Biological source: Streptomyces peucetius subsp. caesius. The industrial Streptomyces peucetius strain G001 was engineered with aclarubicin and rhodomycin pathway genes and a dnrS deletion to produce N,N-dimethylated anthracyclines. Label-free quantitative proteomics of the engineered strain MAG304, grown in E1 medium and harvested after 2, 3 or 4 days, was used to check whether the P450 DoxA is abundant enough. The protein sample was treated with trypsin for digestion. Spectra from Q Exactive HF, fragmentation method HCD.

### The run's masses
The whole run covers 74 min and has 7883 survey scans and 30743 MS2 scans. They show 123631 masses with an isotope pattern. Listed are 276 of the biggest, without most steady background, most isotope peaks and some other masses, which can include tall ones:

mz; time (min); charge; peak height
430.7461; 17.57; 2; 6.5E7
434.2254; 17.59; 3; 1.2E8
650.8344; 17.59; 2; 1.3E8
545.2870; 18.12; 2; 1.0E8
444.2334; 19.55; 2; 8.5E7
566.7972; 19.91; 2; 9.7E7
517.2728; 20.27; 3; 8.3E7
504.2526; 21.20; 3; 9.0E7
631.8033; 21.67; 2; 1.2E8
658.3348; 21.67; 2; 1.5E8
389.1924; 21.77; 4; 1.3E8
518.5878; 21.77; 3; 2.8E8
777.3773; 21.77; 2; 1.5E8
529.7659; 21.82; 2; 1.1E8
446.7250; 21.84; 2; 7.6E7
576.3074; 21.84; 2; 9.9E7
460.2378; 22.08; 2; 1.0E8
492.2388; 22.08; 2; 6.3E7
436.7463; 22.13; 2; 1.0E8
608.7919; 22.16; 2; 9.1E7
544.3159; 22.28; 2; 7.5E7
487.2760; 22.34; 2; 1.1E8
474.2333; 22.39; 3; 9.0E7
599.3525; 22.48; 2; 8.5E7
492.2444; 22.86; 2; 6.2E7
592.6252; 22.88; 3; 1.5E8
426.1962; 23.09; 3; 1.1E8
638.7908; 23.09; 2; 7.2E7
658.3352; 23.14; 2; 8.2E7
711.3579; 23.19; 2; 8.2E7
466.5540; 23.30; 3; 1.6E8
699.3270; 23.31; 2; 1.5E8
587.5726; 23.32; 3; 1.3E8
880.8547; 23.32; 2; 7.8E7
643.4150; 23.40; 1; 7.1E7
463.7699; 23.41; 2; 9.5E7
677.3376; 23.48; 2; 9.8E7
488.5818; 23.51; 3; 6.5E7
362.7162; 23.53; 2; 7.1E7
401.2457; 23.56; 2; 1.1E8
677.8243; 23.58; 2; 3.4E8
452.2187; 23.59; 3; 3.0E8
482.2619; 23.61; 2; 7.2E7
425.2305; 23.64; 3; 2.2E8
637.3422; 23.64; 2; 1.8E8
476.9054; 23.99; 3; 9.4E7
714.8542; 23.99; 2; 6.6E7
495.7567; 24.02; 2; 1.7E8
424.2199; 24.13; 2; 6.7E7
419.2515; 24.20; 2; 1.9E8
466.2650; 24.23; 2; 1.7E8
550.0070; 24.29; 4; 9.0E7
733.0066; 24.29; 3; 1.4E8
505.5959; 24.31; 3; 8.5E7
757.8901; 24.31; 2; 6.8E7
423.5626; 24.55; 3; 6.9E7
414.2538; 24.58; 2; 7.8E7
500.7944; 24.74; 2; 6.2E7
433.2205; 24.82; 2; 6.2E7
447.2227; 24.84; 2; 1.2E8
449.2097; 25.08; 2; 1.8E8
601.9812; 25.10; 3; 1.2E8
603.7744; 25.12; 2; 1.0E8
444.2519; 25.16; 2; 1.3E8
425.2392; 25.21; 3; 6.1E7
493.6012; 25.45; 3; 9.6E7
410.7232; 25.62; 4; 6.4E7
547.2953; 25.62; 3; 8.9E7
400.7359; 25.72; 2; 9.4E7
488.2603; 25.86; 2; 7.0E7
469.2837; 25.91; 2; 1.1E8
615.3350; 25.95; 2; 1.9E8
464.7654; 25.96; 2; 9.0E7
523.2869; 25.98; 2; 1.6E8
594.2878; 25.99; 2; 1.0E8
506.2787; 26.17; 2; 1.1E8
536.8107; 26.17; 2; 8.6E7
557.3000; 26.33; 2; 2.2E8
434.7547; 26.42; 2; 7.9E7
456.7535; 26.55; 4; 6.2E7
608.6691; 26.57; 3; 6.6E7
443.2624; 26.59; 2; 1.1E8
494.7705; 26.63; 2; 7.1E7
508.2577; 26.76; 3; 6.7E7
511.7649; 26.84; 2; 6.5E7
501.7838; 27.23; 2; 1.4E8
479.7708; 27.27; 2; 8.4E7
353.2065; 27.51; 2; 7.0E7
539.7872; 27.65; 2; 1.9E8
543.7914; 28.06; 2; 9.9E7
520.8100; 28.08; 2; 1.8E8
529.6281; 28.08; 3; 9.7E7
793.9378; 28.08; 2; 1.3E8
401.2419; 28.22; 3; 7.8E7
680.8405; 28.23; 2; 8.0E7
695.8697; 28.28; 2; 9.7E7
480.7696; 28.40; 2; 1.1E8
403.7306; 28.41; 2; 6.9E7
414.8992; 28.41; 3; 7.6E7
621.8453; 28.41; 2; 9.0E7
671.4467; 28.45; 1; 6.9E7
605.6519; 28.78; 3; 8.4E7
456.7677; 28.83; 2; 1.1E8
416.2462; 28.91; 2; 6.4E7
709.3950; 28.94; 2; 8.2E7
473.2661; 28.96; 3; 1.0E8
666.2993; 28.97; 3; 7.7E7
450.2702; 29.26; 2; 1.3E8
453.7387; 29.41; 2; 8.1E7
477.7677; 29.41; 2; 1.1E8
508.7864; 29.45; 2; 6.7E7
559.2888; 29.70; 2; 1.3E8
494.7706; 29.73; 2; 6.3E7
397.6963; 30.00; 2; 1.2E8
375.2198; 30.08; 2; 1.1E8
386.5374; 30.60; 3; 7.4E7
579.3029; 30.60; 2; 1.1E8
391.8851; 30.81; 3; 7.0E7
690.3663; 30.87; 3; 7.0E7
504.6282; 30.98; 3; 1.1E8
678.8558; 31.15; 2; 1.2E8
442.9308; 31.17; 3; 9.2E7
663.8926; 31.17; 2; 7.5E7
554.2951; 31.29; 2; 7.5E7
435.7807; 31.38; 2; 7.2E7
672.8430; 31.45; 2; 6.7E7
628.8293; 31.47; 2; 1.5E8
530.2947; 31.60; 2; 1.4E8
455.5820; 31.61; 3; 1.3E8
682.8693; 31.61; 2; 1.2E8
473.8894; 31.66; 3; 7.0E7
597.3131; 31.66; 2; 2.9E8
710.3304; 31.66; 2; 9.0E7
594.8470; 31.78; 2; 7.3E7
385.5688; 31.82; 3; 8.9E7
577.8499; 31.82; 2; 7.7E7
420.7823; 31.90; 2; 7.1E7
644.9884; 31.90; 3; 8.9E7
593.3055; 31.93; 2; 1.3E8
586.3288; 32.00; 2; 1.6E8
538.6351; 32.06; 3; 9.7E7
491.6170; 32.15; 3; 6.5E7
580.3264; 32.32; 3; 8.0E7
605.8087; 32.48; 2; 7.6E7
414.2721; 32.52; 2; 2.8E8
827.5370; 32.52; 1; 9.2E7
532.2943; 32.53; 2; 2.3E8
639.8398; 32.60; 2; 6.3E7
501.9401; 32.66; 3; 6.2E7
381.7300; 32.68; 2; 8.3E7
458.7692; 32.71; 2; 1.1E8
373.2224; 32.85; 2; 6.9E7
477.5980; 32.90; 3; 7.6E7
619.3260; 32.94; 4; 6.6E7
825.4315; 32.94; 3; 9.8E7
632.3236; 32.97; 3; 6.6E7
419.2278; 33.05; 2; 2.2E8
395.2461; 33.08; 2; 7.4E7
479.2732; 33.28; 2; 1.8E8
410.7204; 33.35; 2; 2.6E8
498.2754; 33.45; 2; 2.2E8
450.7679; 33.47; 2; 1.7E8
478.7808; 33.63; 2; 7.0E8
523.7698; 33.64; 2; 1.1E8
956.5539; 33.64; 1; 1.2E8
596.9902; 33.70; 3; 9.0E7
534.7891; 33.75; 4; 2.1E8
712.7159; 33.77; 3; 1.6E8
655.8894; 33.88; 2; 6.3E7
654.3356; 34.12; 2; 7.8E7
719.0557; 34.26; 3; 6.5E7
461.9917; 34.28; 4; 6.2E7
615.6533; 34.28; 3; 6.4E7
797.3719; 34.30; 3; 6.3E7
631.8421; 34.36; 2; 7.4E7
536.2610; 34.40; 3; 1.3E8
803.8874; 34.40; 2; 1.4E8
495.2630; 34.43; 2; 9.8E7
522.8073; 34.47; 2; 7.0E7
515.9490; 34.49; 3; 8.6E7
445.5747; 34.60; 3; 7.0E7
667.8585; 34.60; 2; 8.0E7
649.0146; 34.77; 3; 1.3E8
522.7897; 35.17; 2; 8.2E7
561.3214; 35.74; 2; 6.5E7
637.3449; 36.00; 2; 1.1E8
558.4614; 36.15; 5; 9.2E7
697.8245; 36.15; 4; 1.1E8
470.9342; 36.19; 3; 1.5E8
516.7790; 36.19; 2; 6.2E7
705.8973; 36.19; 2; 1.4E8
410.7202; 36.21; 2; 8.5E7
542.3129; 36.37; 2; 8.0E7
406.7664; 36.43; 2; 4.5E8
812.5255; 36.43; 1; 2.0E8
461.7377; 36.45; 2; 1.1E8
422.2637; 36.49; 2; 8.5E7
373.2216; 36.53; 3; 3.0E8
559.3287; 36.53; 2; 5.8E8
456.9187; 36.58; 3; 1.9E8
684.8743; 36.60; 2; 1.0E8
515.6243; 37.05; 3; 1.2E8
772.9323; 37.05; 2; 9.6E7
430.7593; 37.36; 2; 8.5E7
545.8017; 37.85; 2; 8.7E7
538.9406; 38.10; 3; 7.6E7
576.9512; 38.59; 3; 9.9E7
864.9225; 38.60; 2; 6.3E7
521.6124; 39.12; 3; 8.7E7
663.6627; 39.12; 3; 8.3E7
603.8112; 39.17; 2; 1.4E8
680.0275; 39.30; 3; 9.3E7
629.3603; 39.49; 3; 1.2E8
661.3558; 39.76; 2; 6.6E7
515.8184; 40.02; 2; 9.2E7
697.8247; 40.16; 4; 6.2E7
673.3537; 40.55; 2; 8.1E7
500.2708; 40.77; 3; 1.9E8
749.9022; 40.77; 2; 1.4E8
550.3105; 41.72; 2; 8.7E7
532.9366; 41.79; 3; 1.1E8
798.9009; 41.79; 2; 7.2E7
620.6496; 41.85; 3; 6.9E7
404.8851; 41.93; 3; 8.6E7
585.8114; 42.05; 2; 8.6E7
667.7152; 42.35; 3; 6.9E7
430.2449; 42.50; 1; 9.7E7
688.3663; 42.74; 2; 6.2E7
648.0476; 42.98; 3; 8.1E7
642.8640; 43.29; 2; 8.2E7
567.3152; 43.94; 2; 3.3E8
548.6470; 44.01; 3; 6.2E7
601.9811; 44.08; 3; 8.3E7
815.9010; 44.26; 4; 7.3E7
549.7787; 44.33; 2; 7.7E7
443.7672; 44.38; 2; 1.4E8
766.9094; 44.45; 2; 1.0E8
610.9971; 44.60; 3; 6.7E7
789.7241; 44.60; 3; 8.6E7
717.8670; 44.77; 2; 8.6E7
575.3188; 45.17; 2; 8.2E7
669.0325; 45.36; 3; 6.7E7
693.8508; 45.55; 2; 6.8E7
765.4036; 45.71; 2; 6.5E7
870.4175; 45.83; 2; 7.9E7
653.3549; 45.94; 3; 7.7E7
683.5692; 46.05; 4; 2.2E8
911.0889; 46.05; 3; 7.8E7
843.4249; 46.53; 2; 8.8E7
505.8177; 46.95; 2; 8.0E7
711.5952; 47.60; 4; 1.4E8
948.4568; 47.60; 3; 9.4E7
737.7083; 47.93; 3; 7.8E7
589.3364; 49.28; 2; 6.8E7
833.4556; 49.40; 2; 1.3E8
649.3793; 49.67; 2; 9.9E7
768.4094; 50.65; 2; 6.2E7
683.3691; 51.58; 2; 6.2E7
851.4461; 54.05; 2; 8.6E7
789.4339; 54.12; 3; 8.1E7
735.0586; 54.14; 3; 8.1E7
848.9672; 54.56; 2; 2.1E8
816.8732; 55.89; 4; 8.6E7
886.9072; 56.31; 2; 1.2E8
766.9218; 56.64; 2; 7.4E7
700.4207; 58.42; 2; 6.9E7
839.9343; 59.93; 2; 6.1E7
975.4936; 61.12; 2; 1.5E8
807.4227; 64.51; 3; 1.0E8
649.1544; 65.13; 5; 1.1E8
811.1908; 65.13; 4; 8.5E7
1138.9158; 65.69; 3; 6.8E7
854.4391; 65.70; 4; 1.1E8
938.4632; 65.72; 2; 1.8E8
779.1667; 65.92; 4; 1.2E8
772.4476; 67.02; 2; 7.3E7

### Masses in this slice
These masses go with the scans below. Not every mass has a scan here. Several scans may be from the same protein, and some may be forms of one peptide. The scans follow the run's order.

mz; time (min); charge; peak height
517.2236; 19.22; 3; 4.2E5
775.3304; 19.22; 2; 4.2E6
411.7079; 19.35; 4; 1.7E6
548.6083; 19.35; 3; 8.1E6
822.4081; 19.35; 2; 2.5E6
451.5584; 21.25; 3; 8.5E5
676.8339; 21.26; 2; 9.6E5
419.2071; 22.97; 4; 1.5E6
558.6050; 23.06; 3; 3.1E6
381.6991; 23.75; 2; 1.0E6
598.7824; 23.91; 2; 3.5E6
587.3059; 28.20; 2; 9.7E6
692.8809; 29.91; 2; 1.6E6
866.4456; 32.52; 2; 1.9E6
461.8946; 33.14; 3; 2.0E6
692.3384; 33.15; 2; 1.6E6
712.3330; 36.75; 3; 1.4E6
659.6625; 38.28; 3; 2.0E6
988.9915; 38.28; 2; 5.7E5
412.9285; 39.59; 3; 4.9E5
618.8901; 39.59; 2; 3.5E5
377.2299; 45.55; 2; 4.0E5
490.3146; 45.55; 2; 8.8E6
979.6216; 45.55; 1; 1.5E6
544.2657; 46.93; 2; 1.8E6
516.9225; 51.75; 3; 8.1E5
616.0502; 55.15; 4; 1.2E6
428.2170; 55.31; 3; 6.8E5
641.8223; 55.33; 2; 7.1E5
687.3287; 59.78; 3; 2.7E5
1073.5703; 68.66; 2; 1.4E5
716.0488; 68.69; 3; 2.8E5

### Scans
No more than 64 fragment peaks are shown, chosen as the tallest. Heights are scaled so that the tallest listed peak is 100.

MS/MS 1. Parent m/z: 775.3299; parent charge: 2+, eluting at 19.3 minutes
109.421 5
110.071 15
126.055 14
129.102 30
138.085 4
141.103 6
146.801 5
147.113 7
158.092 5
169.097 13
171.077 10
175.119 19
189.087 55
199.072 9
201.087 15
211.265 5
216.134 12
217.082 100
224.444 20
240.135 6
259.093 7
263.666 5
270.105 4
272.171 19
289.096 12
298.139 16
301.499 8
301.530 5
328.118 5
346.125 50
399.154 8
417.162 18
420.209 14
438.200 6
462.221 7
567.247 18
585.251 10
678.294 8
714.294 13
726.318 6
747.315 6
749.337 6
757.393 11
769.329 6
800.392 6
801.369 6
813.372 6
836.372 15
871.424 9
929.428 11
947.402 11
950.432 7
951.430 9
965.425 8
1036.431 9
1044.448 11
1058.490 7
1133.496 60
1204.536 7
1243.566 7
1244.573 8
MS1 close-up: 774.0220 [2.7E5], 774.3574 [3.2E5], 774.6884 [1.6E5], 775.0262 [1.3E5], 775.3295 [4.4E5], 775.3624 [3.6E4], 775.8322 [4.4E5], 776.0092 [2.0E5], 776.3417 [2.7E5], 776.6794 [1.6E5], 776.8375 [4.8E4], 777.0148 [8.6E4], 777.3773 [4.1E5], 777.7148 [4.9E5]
Match: SEEAPAESAEESKDA, probability 99%
Marked peaks:
217.082  b2
1133.496  y11
189.087  a2
346.125  b3
417.162  b4
567.247  y11 2+
298.139  int(EAP)
201.087  int(EA)
420.209  y4
169.097  int(AP)
714.294  b7
216.134  int(SK)
947.402  y9-H2O
585.251  b6
199.072  b2-H2O
678.294  y6
399.154  b4-H2O
259.093  int(EE)
1204.536  y12
240.135  int(APA)
141.103  int(AP-CO)
749.337  y7

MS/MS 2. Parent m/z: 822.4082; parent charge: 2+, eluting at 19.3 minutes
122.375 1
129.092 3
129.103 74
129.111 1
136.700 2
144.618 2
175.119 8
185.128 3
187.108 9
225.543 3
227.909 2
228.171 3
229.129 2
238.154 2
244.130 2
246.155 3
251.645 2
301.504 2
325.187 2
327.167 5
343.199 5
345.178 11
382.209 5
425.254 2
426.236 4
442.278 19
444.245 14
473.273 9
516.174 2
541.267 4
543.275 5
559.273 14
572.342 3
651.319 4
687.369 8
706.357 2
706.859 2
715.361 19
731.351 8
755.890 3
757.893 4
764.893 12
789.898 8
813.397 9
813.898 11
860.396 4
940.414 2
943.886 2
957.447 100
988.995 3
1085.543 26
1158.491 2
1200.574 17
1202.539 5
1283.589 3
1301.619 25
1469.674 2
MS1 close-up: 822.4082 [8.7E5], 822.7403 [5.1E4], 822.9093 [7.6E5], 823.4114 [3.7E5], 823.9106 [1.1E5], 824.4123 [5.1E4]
Match: DVKTDKPEC[Carbamidomethyl]EPVAR, probability 99%
Marked peaks:
957.447  y8
1085.543  y9
1301.619  y11
442.278  y4
715.361  y12 2+
1200.574  y10
444.245  b4
559.273  b5
764.893  y13 2+
813.898  prec-NH3 2+
345.178  int(KTD)
813.397  prec-H2O 2+
187.108  a2
473.273  int(KTDK)
731.351  y6
687.369  b6
175.119  y1
343.199  b3
327.167  int(KTD-H2O)
1202.539  b10
543.275  y9 2+
426.236  b4-H2O
651.319  y11 2+
541.267  b5-H2O
860.396  y7
755.890  y13-H2O 2+
228.171  int(VK)
246.155  y2
516.174  int(PEC[Carbamidomethyl]E)
940.414  y8-NH3
425.254  y4-NH3
706.859  y12-H2O 2+ iso1
244.130  int(DK)
325.187  b3-H2O
229.129  y2-NH3
706.357  y12-H2O 2+

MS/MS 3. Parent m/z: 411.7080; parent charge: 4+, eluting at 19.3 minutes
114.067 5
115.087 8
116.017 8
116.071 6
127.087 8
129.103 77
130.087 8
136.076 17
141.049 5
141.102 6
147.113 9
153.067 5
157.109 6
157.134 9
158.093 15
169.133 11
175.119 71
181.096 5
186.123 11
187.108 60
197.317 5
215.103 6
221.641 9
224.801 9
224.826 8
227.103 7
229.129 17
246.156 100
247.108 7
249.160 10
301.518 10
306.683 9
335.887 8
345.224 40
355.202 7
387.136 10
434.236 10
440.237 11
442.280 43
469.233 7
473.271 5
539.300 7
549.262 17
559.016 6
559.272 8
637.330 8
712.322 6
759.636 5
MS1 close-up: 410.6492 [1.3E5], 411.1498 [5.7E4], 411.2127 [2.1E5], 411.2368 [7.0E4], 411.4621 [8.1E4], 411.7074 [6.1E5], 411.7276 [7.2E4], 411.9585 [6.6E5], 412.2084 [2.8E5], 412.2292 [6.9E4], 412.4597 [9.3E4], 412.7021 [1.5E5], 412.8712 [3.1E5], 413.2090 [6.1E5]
Same neutral mass as scan 2, in a different charge state and at about the same time. Shared peaks include that scan's b5, y1, y2 and y4.
Match: DVKTDKPEC[Carbamidomethyl]EPVAR, probability 90%
Marked peaks:
246.156  y2
175.119  y1
187.108  a2
442.280  y4
345.224  y3
229.129  y2-NH3
158.093  y1-NH3
387.136  int(PEC[Carbamidomethyl])
221.641  y4 2+
559.272  b5
227.103  int(PE)
215.103  b2
157.109  y1-H2O
473.271  int(KTDK)

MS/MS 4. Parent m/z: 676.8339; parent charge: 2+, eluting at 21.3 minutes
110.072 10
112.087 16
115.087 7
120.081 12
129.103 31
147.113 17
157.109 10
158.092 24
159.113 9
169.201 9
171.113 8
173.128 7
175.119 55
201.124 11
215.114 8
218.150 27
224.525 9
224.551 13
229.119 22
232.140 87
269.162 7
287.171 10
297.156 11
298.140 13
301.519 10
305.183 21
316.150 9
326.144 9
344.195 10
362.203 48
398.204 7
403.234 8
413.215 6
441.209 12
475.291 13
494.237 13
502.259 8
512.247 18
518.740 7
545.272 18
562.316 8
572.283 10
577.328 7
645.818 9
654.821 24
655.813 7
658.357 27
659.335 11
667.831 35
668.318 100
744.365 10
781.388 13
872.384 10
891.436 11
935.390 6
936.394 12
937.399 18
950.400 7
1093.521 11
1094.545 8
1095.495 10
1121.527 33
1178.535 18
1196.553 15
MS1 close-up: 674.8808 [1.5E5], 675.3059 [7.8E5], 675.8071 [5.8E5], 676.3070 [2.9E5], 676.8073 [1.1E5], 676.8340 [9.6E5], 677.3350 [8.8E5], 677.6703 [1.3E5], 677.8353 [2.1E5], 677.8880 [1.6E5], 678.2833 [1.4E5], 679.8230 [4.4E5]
Match: RTGQETAFTEGR, probability 99%
Protein: Acetyl-coenzyme A synthetase (acs, A0ABY6I953)
Marked peaks:
668.318  prec-NH3 2+
232.140  y2
175.119  y1
667.831  prec-H2O 2+
1121.527  b10
158.092  y1-NH3
1178.535  b11
112.087  imm R-NH3
1196.553  y11
781.388  y7
120.081  imm F
891.436  b8
744.365  b7
572.283  b5
157.109  y1-H2O
1095.495  y10
215.114  y2-NH3

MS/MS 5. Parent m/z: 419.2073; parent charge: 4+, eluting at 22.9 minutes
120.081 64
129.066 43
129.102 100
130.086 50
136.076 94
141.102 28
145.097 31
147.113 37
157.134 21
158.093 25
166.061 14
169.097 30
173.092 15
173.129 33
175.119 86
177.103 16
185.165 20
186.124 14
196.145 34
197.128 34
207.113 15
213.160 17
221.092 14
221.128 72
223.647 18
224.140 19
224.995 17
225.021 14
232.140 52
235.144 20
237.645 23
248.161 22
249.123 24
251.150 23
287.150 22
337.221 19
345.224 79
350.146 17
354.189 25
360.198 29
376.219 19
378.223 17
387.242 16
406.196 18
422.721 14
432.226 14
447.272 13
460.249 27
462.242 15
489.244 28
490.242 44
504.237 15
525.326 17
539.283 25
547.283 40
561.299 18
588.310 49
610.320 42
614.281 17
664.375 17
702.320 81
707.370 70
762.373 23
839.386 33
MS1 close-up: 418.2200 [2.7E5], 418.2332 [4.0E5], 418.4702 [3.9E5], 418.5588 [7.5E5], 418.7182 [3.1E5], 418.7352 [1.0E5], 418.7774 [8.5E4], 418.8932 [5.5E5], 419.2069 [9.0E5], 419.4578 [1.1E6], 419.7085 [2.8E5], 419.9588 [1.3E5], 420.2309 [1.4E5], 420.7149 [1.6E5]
Match: GAFRGEPDHPAYGATK, probability 99%
Protein: SDR family oxidoreductase (OGH68_08230, A0ABY6I6V9)
Marked peaks:
129.102  y1-H2O
136.076  imm Y
707.370  y7
120.081  imm F
130.086  y1-NH3
490.242  int(FRGE)
129.066  b2
610.320  y6
147.113  y1
354.189  y7 2+
539.283  y5
248.161  y2
376.219  y4
350.146  int(PDH)
422.721  y8 2+

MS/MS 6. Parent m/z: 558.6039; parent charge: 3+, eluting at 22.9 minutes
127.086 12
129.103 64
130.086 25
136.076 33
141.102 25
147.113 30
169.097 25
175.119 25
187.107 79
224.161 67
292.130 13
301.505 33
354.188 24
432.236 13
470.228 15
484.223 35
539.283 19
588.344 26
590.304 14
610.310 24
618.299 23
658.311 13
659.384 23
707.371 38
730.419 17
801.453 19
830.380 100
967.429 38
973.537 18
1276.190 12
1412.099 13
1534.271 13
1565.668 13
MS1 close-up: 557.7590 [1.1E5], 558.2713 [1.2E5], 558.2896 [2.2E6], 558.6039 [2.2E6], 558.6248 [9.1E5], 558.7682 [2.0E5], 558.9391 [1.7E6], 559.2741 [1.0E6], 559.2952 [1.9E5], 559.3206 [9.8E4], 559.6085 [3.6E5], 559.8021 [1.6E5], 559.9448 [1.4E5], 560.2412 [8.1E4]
The same neutral mass as scan 5, at another charge and at about the same time. Recurring here: scan 5's y1, y5, y7 and y7 2+.
Match: GAFRGEPDHPAYGATK, probability 90%
Protein: SDR family oxidoreductase (OGH68_08230, A0ABY6I6V9)
Marked peaks:
830.380  b8
129.103  y1-H2O
707.371  y7
967.429  b9
484.223  b9 2+
136.076  imm Y
147.113  y1
141.102  int(PA-CO)
130.086  y1-NH3
169.097  int(PA)
354.188  y7 2+
618.299  b6
539.283  y5
590.304  a6
432.236  b4
292.130  int(AYG)
Probable second peptide in the scan: DVPTTGETAAAAAQNKK, 3+, precursor 558.29. Ions: y5 588.344, y6 659.384, y7 730.419, y8 801.453, y10 973.537

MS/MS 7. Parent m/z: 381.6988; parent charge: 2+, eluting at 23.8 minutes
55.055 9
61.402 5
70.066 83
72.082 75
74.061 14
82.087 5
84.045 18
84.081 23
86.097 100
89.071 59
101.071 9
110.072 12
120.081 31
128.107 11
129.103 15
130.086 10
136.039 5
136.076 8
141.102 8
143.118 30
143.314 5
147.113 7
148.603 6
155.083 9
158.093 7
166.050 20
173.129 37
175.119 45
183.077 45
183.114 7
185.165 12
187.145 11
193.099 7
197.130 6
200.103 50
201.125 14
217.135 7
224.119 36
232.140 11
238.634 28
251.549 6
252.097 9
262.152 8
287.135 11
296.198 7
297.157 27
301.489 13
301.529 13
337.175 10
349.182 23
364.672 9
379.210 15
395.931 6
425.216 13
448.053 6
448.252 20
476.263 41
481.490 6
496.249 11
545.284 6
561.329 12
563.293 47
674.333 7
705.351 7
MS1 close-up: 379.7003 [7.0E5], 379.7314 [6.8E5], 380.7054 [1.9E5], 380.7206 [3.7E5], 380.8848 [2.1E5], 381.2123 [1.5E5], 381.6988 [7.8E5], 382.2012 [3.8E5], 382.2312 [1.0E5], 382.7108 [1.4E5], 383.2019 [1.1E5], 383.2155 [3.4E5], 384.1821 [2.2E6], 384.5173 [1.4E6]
Match: AQSPFGR, probability 99%
Protein: SDR family oxidoreductase (OGH68_08230, A0ABY6I6V9)
Marked peaks:
70.066  imm P
200.103  b2
563.293  y5
183.077  b2-NH3
175.119  y1
476.263  y4
120.081  imm F
238.634  y4 2+
84.045  imm Q-NH3
379.210  y3
287.135  b3
232.140  y2
337.175  y6-H2O 2+
101.071  imm Q
158.093  y1-NH3
674.333  y6-NH3
545.284  y5-H2O

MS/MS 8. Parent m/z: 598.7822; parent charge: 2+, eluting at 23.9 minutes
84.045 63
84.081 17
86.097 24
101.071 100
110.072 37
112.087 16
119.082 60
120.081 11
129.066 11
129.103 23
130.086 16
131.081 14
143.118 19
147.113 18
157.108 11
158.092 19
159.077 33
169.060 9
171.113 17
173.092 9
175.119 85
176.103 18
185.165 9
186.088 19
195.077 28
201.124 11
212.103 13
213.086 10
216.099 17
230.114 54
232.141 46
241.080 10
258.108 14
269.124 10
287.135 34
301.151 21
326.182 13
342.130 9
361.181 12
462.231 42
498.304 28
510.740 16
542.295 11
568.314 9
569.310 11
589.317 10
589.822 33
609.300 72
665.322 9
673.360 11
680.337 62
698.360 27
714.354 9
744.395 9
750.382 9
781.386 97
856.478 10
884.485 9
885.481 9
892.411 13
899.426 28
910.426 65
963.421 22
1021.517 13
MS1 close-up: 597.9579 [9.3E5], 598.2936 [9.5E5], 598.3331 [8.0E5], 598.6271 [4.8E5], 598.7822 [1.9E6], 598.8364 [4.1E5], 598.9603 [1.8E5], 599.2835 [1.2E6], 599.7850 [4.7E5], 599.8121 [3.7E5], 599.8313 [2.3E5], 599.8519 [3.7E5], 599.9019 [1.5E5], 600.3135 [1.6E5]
Against scan 4, this peptide measures about 156.10 Da lighter. Shared peaks include scan 4's y1, y2 and y7.
Match: TGQETAFTEGR, probability 99%
Protein: Acetyl-coenzyme A synthetase (acs, A0ABY6I953)
Marked peaks:
101.071  imm Q
781.386  y7
175.119  y1
609.300  y5
910.426  y8
84.045  imm E-H2O
680.337  y6
232.141  y2
462.231  y4
287.135  b3
159.077  b2
158.092  y1-NH3
112.087  imm R-NH3
510.740  y9-H2O 2+
131.081  a2
892.411  y8-H2O
361.181  y3
120.081  imm F
157.108  y1-H2O
269.124  b3-H2O

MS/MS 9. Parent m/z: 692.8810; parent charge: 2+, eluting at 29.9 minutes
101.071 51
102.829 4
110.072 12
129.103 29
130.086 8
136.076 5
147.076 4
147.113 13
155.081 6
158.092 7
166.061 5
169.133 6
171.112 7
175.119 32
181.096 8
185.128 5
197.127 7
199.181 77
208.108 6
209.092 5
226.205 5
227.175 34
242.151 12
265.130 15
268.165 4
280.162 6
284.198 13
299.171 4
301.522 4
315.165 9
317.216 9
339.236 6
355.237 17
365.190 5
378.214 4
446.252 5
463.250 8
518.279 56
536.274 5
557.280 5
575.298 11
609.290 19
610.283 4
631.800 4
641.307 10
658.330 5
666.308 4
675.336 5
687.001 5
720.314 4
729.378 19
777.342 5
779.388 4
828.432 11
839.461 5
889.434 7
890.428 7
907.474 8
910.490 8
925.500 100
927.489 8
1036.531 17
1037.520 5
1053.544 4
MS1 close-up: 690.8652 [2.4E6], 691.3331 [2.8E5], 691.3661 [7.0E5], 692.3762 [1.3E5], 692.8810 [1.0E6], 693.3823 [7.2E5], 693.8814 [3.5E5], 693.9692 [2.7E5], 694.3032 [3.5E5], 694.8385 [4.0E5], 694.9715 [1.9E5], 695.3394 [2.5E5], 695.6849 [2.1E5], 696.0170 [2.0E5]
Match: unidentified

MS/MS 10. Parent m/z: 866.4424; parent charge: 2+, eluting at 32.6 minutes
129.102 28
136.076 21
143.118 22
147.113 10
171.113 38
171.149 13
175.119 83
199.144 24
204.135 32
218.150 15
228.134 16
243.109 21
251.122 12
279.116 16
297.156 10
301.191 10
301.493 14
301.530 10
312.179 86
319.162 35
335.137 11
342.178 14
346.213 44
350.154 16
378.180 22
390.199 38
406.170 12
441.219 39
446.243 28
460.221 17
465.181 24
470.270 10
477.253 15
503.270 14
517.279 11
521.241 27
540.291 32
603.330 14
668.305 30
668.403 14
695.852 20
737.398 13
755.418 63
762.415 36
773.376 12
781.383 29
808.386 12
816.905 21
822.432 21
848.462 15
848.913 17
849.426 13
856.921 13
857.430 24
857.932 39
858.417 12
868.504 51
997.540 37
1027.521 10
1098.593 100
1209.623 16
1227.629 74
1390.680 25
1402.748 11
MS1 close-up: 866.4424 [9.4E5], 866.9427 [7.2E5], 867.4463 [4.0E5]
Match: VAGNYETELSKVEHR, probability 99%
Marked peaks:
1098.593  y9
312.179  y2
175.119  y1
1227.629  y10
755.418  y6
868.504  y7
441.219  y3
857.932  prec-NH3 2+
171.113  b2
997.540  y8
540.291  y4
781.383  y13 2+
1390.680  y11
857.430  prec-H2O 2+
143.118  a2
136.076  imm Y
243.109  int(AGN)
816.905  y14 2+
695.852  y11 2+
228.134  b3
1209.623  y10-H2O
342.178  b4
737.398  y6-H2O
406.170  int(AGNY)
808.386  y14-NH3 2+
335.137  int(GNY)

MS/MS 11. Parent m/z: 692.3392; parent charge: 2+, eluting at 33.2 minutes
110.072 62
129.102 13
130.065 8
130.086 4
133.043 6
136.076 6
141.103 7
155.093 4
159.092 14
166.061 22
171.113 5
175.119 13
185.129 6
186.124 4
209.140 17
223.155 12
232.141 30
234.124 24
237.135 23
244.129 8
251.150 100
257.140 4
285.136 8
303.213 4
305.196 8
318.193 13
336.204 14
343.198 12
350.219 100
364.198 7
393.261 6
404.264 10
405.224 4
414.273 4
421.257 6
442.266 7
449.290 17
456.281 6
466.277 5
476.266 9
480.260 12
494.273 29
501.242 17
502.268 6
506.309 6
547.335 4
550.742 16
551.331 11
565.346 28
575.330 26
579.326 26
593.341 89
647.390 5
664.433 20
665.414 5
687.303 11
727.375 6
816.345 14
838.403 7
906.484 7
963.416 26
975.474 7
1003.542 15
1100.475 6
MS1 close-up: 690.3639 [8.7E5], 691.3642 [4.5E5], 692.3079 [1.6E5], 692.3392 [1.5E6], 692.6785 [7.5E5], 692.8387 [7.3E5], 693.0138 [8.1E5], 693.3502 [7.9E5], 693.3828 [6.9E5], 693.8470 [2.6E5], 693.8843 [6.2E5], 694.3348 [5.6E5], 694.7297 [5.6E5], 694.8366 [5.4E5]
Match: VAIHFEGEPGDGR, probability 99%
Protein: Acetyl-coenzyme A synthetase (acs, A0ABY6I953)
Marked peaks:
110.072  imm H
232.141  y2
963.416  y9
501.242  y5
550.742  y10 2+
816.345  y8
175.119  y1
687.303  y7
421.257  b4
393.261  a4
1100.475  y10
171.113  b2

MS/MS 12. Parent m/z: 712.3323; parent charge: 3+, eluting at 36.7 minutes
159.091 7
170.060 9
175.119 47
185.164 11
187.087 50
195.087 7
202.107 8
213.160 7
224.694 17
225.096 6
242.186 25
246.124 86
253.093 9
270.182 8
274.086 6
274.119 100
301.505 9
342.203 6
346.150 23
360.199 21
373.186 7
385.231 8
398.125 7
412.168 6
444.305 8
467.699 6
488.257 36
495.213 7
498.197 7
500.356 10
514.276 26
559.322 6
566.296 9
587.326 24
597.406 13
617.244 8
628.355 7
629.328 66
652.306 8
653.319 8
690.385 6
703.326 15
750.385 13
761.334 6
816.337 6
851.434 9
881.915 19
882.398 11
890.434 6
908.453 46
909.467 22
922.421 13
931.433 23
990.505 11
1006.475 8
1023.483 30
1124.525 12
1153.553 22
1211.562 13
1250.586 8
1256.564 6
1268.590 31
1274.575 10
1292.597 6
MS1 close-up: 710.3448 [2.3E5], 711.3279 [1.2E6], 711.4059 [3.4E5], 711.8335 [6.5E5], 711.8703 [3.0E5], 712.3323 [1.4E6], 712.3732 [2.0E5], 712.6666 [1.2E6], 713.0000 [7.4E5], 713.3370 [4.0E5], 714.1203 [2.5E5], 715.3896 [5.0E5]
Match: SWVIEDHGSTN[Deamidated]GTYVQGQR, probability 99%
Protein: FHA domain-containing protein (OGH68_07845, A0ABY6I339)
Marked peaks:
274.119  b2
246.124  a2
175.119  y1
908.453  y8
488.257  y4
1268.590  y12
1023.483  y9
587.326  y5
931.433  y17 2+
360.199  y3
703.326  y13 2+
750.385  y6
1211.562  y11
922.421  y17-H2O 2+
1124.525  y10
185.164  int(VI-CO)
851.434  y7
253.093  int(DH)
1250.586  y12-H2O
195.087  int(HG)
373.186  b3
159.091  imm W
213.160  int(VI)
342.203  int(VIE)
225.096  int(DH-CO)

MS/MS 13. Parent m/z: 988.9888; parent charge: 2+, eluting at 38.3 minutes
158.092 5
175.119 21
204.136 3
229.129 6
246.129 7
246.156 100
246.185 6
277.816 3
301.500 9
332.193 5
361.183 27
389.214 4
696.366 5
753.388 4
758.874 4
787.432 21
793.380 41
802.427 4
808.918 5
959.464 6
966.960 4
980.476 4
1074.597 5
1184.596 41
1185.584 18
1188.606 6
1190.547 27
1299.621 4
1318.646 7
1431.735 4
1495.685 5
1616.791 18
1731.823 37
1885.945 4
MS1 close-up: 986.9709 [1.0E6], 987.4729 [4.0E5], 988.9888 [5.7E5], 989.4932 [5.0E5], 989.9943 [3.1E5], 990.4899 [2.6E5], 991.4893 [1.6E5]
Match: SYTLGRDPQGDVVIDDAR, probability 90%
Protein: FHA domain-containing protein (OGH68_07845, A0ABY6I339)
Marked peaks:
246.156  y2
1184.596  y11
793.380  b7
1731.823  b16
1190.547  b11
361.183  y3
175.119  y1
787.432  y7
1616.791  b15
229.129  y2-NH3
158.092  y1-NH3
980.476  prec-NH3 2+
1299.621  y12

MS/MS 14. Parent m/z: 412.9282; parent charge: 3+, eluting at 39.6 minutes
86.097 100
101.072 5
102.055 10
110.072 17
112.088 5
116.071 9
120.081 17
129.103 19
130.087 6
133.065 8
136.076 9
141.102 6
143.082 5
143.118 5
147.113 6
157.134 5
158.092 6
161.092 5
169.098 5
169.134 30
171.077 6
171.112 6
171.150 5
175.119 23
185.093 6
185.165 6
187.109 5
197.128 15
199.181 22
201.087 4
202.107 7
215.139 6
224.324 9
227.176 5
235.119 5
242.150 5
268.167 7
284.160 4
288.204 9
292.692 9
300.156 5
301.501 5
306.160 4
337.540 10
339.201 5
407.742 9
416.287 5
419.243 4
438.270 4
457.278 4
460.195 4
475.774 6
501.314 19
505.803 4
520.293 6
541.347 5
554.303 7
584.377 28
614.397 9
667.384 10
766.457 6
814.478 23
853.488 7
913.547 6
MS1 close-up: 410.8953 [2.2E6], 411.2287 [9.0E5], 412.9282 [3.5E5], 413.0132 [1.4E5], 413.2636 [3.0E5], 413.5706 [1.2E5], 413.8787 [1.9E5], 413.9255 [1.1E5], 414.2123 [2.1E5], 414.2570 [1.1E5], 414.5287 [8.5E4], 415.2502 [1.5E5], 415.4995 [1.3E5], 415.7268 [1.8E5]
Match: ILPVAELPKTR, probability 99%
Protein: Acetyl-coenzyme A synthetase (acs, A0ABY6I953)
Marked peaks:
86.097  imm L/I
175.119  y1
814.478  y7
199.181  a2
501.314  y4
337.540  y9 3+
102.055  imm E
407.742  y7 2+
614.397  y5
268.167  int(PVA)
913.547  y8
158.092  y1-NH3
227.176  b2
112.088  imm R-NH3
300.156  int(VAE)
457.278  y8 2+
505.803  y9 2+

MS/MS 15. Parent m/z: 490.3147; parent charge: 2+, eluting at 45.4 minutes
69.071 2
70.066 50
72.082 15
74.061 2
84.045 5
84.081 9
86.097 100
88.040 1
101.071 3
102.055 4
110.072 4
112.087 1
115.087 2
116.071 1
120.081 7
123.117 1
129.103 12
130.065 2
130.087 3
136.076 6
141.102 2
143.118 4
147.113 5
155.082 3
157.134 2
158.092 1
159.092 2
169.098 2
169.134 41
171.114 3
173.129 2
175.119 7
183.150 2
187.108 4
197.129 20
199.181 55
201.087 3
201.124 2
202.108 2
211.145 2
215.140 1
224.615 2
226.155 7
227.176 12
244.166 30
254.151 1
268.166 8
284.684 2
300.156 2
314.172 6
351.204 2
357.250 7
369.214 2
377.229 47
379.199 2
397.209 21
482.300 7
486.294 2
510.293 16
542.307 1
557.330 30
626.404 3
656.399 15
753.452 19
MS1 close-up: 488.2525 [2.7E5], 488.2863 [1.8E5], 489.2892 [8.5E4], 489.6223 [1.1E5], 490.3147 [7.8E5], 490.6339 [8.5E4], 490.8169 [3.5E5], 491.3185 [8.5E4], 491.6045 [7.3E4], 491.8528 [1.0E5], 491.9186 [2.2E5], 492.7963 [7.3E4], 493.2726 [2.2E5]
Against scan 14, this peptide measures about 257.15 Da lighter. The peaks in common include scan 14's b2. Shifted by that mass, divided by the ion's charge: that scan's y4 to 244.166 (y2 here), y5 to 357.250 (y3 here), y7 to 557.330 (y5 here), y8 to 656.399 (y6 here), y9 2+ to 377.229 (y7 2+ here).
Match: ILPVAELPK, probability 99%
Protein: Acetyl-coenzyme A synthetase (acs, A0ABY6I953)
Marked peaks:
86.097  imm L/I
199.181  a2
70.066  imm P
377.229  y7 2+
169.134  int(PV-CO)
557.330  y5
244.166  y2
397.209  int(PVAE)
197.129  int(PV)
753.452  y7
510.293  int(PVAEL)
656.399  y6
72.082  imm V
227.176  b2
129.103  y1-H2O
84.081  imm K-NH3
268.166  int(PVA)
357.250  y3
226.155  y2-H2O
314.172  int(AEL)
147.113  y1
84.045  imm E-H2O
143.118  int(VA-CO)
102.055  imm E
201.087  int(AE)
130.087  y1-NH3
171.114  int(VA)
300.156  int(VAE)
486.294  y4
211.145  int(LP)
183.150  int(LP-CO)

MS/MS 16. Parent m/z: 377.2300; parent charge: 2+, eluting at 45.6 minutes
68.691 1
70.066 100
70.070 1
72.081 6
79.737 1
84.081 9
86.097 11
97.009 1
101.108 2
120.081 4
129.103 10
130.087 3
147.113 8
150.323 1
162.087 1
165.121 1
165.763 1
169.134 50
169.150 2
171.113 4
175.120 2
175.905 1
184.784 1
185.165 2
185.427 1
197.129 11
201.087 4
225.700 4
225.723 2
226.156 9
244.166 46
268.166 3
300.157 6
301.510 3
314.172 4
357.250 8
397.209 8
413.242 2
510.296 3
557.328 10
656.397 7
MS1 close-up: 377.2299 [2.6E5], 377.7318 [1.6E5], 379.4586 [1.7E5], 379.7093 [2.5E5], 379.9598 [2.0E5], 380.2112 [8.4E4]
Against scan 15, the neutral mass is about 226.17 Da lighter. The two peak together, so the shorter may have broken off the longer in the ion source. Shared peaks include that scan's y1, y2, y3, y5 and y6.
Match: PVAELPK, probability 99%
Protein: Acetyl-coenzyme A synthetase (acs, A0ABY6I953)
Marked peaks:
70.066  imm P
169.134  a2
244.166  y2
197.129  b2
86.097  imm L/I
557.328  y5
129.103  y1-H2O
84.081  imm K-NH3
226.156  y2-H2O
397.209  b4
147.113  y1
357.250  y3
656.397  y6
300.157  int(VAE)
72.081  imm V
201.087  int(AE)
314.172  int(AEL)
171.113  int(VA)
268.166  b3
130.087  y1-NH3
510.296  b5
101.108  imm K
413.242  int(VAEL)

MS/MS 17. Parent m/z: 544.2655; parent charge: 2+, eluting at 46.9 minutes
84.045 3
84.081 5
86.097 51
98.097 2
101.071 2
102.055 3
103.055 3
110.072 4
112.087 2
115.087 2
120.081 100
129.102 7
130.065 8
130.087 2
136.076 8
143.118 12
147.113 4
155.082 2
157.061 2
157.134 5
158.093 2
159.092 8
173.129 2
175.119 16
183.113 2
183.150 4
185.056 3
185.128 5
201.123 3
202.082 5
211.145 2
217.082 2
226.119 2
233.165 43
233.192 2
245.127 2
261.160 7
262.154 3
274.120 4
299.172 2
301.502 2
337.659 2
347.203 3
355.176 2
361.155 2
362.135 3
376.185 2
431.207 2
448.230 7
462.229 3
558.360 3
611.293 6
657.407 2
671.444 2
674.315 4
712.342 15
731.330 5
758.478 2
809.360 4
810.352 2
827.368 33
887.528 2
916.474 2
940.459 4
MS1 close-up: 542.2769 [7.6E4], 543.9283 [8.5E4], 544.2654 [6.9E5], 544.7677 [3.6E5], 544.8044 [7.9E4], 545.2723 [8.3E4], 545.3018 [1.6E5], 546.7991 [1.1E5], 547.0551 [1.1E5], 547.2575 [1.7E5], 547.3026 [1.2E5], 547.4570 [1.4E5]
Match: FLDTYWSR, probability 99%
Protein: Acetyl-coenzyme A synthetase (acs, A0ABY6I953)
Marked peaks:
120.081  imm F
86.097  imm L/I
233.165  a2
827.368  y6
175.119  y1
712.342  y5
136.076  imm Y
159.092  imm W
261.160  b2
448.230  y3
611.293  y4
809.360  y6-H2O
940.459  y7
274.120  int(WS)
262.154  y2
217.082  int(DT)
158.093  y1-NH3
431.207  y3-NH3
245.127  y2-NH3
376.185  b3
112.087  imm R-NH3

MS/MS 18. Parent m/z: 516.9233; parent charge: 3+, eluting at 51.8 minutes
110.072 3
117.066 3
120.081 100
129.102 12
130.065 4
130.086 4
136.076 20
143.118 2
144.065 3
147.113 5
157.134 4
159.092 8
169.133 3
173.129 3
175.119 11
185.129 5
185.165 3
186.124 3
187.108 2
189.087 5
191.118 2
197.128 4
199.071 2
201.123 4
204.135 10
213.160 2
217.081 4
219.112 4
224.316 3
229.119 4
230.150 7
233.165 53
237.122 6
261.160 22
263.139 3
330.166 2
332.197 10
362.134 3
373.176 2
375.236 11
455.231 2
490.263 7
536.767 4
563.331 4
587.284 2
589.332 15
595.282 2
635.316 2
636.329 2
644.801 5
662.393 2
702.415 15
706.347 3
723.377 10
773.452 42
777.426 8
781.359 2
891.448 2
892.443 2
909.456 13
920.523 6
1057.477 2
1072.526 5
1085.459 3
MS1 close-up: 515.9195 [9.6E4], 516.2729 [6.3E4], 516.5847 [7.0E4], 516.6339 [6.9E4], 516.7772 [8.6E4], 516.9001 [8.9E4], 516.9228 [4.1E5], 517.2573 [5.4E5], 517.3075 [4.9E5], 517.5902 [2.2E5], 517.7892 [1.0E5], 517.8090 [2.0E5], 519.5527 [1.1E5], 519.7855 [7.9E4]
Compared with scan 17, this peptide measures about 461.23 Da heavier. Recurring here: that scan's b2. Moved by the same mass: scan 17's y2 to 723.377 (y6 here), y3 to 909.456 (y7 here), y4 to 1072.526 (y8 here).
Match: FLDTYWSRFEGK, probability 99%
Protein: Acetyl-coenzyme A synthetase (acs, A0ABY6I953)
Marked peaks:
120.081  imm F
233.165  a2
261.160  b2
136.076  imm Y
909.456  y7
129.102  y1-H2O
723.377  y6
204.135  y2
159.092  imm W
189.087  int(DT-CO)
1072.526  y8
644.801  y10 2+
147.113  y1
130.086  y1-NH3
217.081  int(DT)
229.119  int(LD)
536.767  y8 2+
201.123  int(LD-CO)
186.124  y2-H2O
706.347  y6-NH3
330.166  int(LDT)
187.108  y2-NH3
455.231  y7 2+
891.448  y7-H2O
199.071  int(DT-H2O)
587.284  y9 2+

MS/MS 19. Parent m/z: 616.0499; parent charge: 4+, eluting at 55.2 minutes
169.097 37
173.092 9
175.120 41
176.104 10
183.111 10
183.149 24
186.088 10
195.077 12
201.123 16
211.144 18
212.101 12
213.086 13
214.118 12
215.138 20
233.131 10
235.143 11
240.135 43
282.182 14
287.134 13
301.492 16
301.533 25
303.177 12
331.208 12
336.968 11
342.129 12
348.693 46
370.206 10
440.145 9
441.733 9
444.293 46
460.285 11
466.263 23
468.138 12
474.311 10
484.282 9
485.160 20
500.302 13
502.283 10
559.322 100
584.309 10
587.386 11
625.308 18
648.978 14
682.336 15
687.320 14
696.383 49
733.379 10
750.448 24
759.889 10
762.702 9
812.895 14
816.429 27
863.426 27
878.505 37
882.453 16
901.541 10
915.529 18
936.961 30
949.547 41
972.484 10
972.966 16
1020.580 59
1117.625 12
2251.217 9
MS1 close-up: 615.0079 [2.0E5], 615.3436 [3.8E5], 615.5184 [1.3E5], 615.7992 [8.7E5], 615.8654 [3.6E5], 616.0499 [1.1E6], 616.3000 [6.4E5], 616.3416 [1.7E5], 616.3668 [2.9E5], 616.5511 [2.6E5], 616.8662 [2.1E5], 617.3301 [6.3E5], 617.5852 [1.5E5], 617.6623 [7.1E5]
Match: TGQETAFTEGRDVWWHDIVGR isolated at M+1, probability 99%
Protein: Acetyl-coenzyme A synthetase (acs, A0ABY6I953)
Marked peaks:
559.322  y5
696.383  y6
348.693  y6 2+
444.293  y4
175.120  y1
936.961  y15 2+
863.426  y14 2+
882.453  y7
682.336  y17 3+
812.895  y13 2+
287.134  b3
331.208  y3
584.309  y9 2+
972.484  y16 2+
441.733  y7 2+
762.702  b20 3+

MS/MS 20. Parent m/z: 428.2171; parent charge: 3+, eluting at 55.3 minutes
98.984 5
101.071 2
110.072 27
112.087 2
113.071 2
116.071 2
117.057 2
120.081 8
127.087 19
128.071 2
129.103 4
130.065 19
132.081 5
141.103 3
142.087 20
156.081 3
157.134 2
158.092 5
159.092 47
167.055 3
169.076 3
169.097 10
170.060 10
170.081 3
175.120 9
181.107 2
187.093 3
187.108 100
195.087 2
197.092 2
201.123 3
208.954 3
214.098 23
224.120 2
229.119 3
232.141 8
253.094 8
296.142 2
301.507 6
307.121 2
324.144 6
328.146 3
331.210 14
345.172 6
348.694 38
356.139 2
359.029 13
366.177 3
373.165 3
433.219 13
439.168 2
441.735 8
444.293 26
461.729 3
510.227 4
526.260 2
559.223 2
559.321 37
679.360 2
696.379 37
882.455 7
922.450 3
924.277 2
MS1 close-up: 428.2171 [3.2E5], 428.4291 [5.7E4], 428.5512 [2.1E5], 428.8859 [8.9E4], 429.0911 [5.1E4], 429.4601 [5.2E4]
Match: DVWWHDIVGR, probability 99%
Protein: Acetyl-coenzyme A synthetase (acs, A0ABY6I953)
Marked peaks:
187.108  a2
159.092  imm W
348.694  y6 2+
559.321  y5
696.379  y6
110.072  imm H
444.293  y4
331.210  y3
433.219  y7-NH3 2+
175.120  y1
232.141  y2
253.094  int(HD)
441.735  y7 2+
882.455  y7
324.144  int(WH)
345.172  int(WW-CO)
158.092  y1-NH3
510.227  int(WWH)
366.177  int(HDI)
229.119  int(DI)
201.123  int(DI-CO)
373.165  int(WW)
526.260  b8 2+
112.087  imm R-NH3
197.092  b2-H2O
679.360  y6-NH3

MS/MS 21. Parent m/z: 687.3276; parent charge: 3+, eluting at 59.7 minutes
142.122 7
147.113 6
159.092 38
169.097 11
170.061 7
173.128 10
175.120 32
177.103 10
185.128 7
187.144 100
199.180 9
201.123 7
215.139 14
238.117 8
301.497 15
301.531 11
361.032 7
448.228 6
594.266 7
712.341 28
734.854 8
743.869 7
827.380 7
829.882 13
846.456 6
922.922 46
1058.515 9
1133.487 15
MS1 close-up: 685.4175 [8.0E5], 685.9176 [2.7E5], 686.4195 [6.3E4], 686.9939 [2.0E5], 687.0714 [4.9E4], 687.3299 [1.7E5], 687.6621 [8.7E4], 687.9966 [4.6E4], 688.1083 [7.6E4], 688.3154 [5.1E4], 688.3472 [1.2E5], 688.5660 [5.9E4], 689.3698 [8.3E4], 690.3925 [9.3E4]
Match: TIWGDDQRFLDTYWSR isolated at M+1, probability 90%
Protein: Acetyl-coenzyme A synthetase (acs, A0ABY6I953)
Marked peaks:
187.144  a2
922.922  y14 2+
159.092  imm W
175.120  y1
712.341  y5
215.139  b2
829.882  y13 2+
734.854  y11-H2O 2+
743.869  y11 2+
827.380  y6
594.266  y4-NH3
448.228  y3

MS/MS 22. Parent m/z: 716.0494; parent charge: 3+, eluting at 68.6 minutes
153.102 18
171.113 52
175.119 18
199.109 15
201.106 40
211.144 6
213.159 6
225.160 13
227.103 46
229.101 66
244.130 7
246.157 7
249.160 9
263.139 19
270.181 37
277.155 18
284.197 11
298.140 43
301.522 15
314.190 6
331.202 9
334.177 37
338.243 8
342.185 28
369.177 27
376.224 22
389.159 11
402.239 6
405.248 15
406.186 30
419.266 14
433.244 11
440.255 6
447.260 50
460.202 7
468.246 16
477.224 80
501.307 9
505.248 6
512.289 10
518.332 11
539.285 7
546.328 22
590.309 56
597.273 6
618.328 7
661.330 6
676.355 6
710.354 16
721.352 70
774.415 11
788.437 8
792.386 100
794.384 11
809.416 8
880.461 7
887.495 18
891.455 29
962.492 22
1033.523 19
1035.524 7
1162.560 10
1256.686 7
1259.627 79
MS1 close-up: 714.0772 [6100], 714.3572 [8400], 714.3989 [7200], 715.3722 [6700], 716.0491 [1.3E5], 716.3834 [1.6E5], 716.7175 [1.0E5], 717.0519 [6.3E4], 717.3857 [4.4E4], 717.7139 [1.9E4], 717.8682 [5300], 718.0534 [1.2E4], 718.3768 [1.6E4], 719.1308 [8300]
Match: VAVYLPMIPEAAVAMLAC[Carbamidomethyl]AR, probability 99%
Protein: Acetyl-coenzyme A synthetase (acs, A0ABY6I953)
Marked peaks:
792.386  y7
477.224  y4
1259.627  y12
721.352  y6
229.101  int(PM)
590.309  y5
171.113  b2
447.260  int(AVYL)
227.103  int(PE)
298.140  int(PEA)
201.106  int(PM-CO)
270.181  b3
334.177  int(AVY)
406.186  y3
891.455  y8
342.185  int(LPM)
369.177  int(PEAA)
962.492  y9
546.328  b5
376.224  int(VYL)
1033.523  y10
263.139  int(VY)
277.155  int(YL)
153.102  b2-H2O
175.119  y1
468.246  int(PEAAV)
199.109  int(PE-CO)
405.248  a4
389.159  y3-NH3
518.332  a5
774.415  b7
433.244  b4
1162.560  y11
249.160  int(YL-CO)
539.285  int(PEAAVA)
460.202  y4-NH3
246.157  y2
211.144  int(LP)
505.248  int(YLPM)

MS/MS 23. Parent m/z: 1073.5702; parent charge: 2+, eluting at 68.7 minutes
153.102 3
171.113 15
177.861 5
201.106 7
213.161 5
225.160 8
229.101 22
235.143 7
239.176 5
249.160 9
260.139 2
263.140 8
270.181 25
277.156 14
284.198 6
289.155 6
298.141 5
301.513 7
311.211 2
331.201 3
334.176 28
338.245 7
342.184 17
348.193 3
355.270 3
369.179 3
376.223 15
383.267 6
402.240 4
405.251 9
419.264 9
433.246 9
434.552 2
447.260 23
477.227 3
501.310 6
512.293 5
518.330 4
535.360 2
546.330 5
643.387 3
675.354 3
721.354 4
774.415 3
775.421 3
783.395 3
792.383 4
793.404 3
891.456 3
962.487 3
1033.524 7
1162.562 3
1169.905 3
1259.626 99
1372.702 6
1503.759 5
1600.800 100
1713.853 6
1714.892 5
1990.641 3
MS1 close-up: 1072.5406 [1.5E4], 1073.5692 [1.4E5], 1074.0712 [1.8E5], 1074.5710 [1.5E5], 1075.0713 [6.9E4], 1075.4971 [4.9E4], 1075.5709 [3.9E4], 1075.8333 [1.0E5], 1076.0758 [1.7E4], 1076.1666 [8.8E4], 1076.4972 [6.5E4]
The same neutral mass as scan 22, in a different charge state and at about the same time. Recurring here: that scan's y4, y6, y7, y8, y9, y10, y11 and y12.
Match: VAVYLPMIPEAAVAMLAC[Carbamidomethyl]AR, probability 99%
Protein: Acetyl-coenzyme A synthetase (acs, A0ABY6I953)
Marked peaks:
1600.800  y15
1259.626  y12
334.176  int(AVY)
270.181  b3
447.260  int(AVYL)
229.101  int(PM)
342.184  int(LPM)
171.113  b2
376.223  int(VYL)
277.156  int(YL)
249.160  int(YL-CO)
405.251  a4
433.246  b4
263.140  int(VY)
201.106  int(PM-CO)
1033.524  y10
235.143  int(VY-CO)
1713.853  y16
1372.702  y13
546.330  b5
1503.759  y14
298.141  int(PEA)
792.383  y7
518.330  a5
721.354  y6
153.102  b2-H2O
774.415  b7
477.227  y4
1162.562  y11
962.487  y9
891.456  y8
369.179  int(PEAA)
643.387  b6

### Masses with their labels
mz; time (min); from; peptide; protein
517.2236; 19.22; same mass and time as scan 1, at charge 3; SEEAPAESAEESKDA; -
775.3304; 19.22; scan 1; SEEAPAESAEESKDA; -
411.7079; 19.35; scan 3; DVKTDKPEC[Carbamidomethyl]EPVAR; -
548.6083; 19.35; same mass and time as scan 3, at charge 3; DVKTDKPEC[Carbamidomethyl]EPVAR; -
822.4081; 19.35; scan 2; DVKTDKPEC[Carbamidomethyl]EPVAR; -
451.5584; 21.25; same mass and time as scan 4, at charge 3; RTGQETAFTEGR; acs
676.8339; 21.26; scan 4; RTGQETAFTEGR; acs
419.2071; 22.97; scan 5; GAFRGEPDHPAYGATK; SDR family oxidoreductase (A0ABY6I6V9)
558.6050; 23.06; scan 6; GAFRGEPDHPAYGATK; SDR family oxidoreductase (A0ABY6I6V9)
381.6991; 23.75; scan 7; AQSPFGR; SDR family oxidoreductase (A0ABY6I6V9)
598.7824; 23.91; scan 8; TGQETAFTEGR; acs
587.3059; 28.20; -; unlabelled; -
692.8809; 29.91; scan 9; unlabelled; -
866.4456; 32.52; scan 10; VAGNYETELSKVEHR; -
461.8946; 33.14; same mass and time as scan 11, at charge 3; VAIHFEGEPGDGR; acs
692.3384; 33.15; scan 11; VAIHFEGEPGDGR; acs
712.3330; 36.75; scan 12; SWVIEDHGSTN[Deamidated]GTYVQGQR; FHA domain-containing protein (A0ABY6I339)
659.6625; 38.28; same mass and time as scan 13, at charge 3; SYTLGRDPQGDVVIDDAR; FHA domain-containing protein (A0ABY6I339)
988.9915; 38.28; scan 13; SYTLGRDPQGDVVIDDAR; FHA domain-containing protein (A0ABY6I339)
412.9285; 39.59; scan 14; ILPVAELPKTR; acs
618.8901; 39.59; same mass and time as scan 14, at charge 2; ILPVAELPKTR; acs
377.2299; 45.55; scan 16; PVAELPK; acs
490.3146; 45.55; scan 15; ILPVAELPK; acs
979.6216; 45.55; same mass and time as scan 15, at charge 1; ILPVAELPK; acs
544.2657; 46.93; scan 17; FLDTYWSR; acs
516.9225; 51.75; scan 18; FLDTYWSRFEGK; acs
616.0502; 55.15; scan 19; TGQETAFTEGRDVWWHDIVGR isolated at M+1; acs
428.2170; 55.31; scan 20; DVWWHDIVGR; acs
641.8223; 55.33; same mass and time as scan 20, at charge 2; DVWWHDIVGR; acs
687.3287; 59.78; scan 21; TIWGDDQRFLDTYWSR isolated at M+1; acs
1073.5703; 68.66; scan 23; VAVYLPMIPEAAVAMLAC[Carbamidomethyl]AR; acs
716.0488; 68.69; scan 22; VAVYLPMIPEAAVAMLAC[Carbamidomethyl]AR; acs

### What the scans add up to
- Scans 4, 8, 11, 14, 15, 16, 17, 18, 19, 20, 21, 22 and 23: 12 peptides of Acetyl-coenzyme A synthetase (acs, A0ABY6I953). These scans cover residues 96-108, 137-156, 222-243, 477-496 and 597-607 of its 651 residues.
- Scans 5, 6 and 7: 2 peptides of SDR family oxidoreductase (OGH68_08230, A0ABY6I6V9). These scans cover residues 149-164 and 212-218 of its 254 residues.
- Scans 12 and 13: 2 peptides of FHA domain-containing protein (OGH68_07845, A0ABY6I339). These scans cover residues 24-41 and 55-73 of its 855 residues.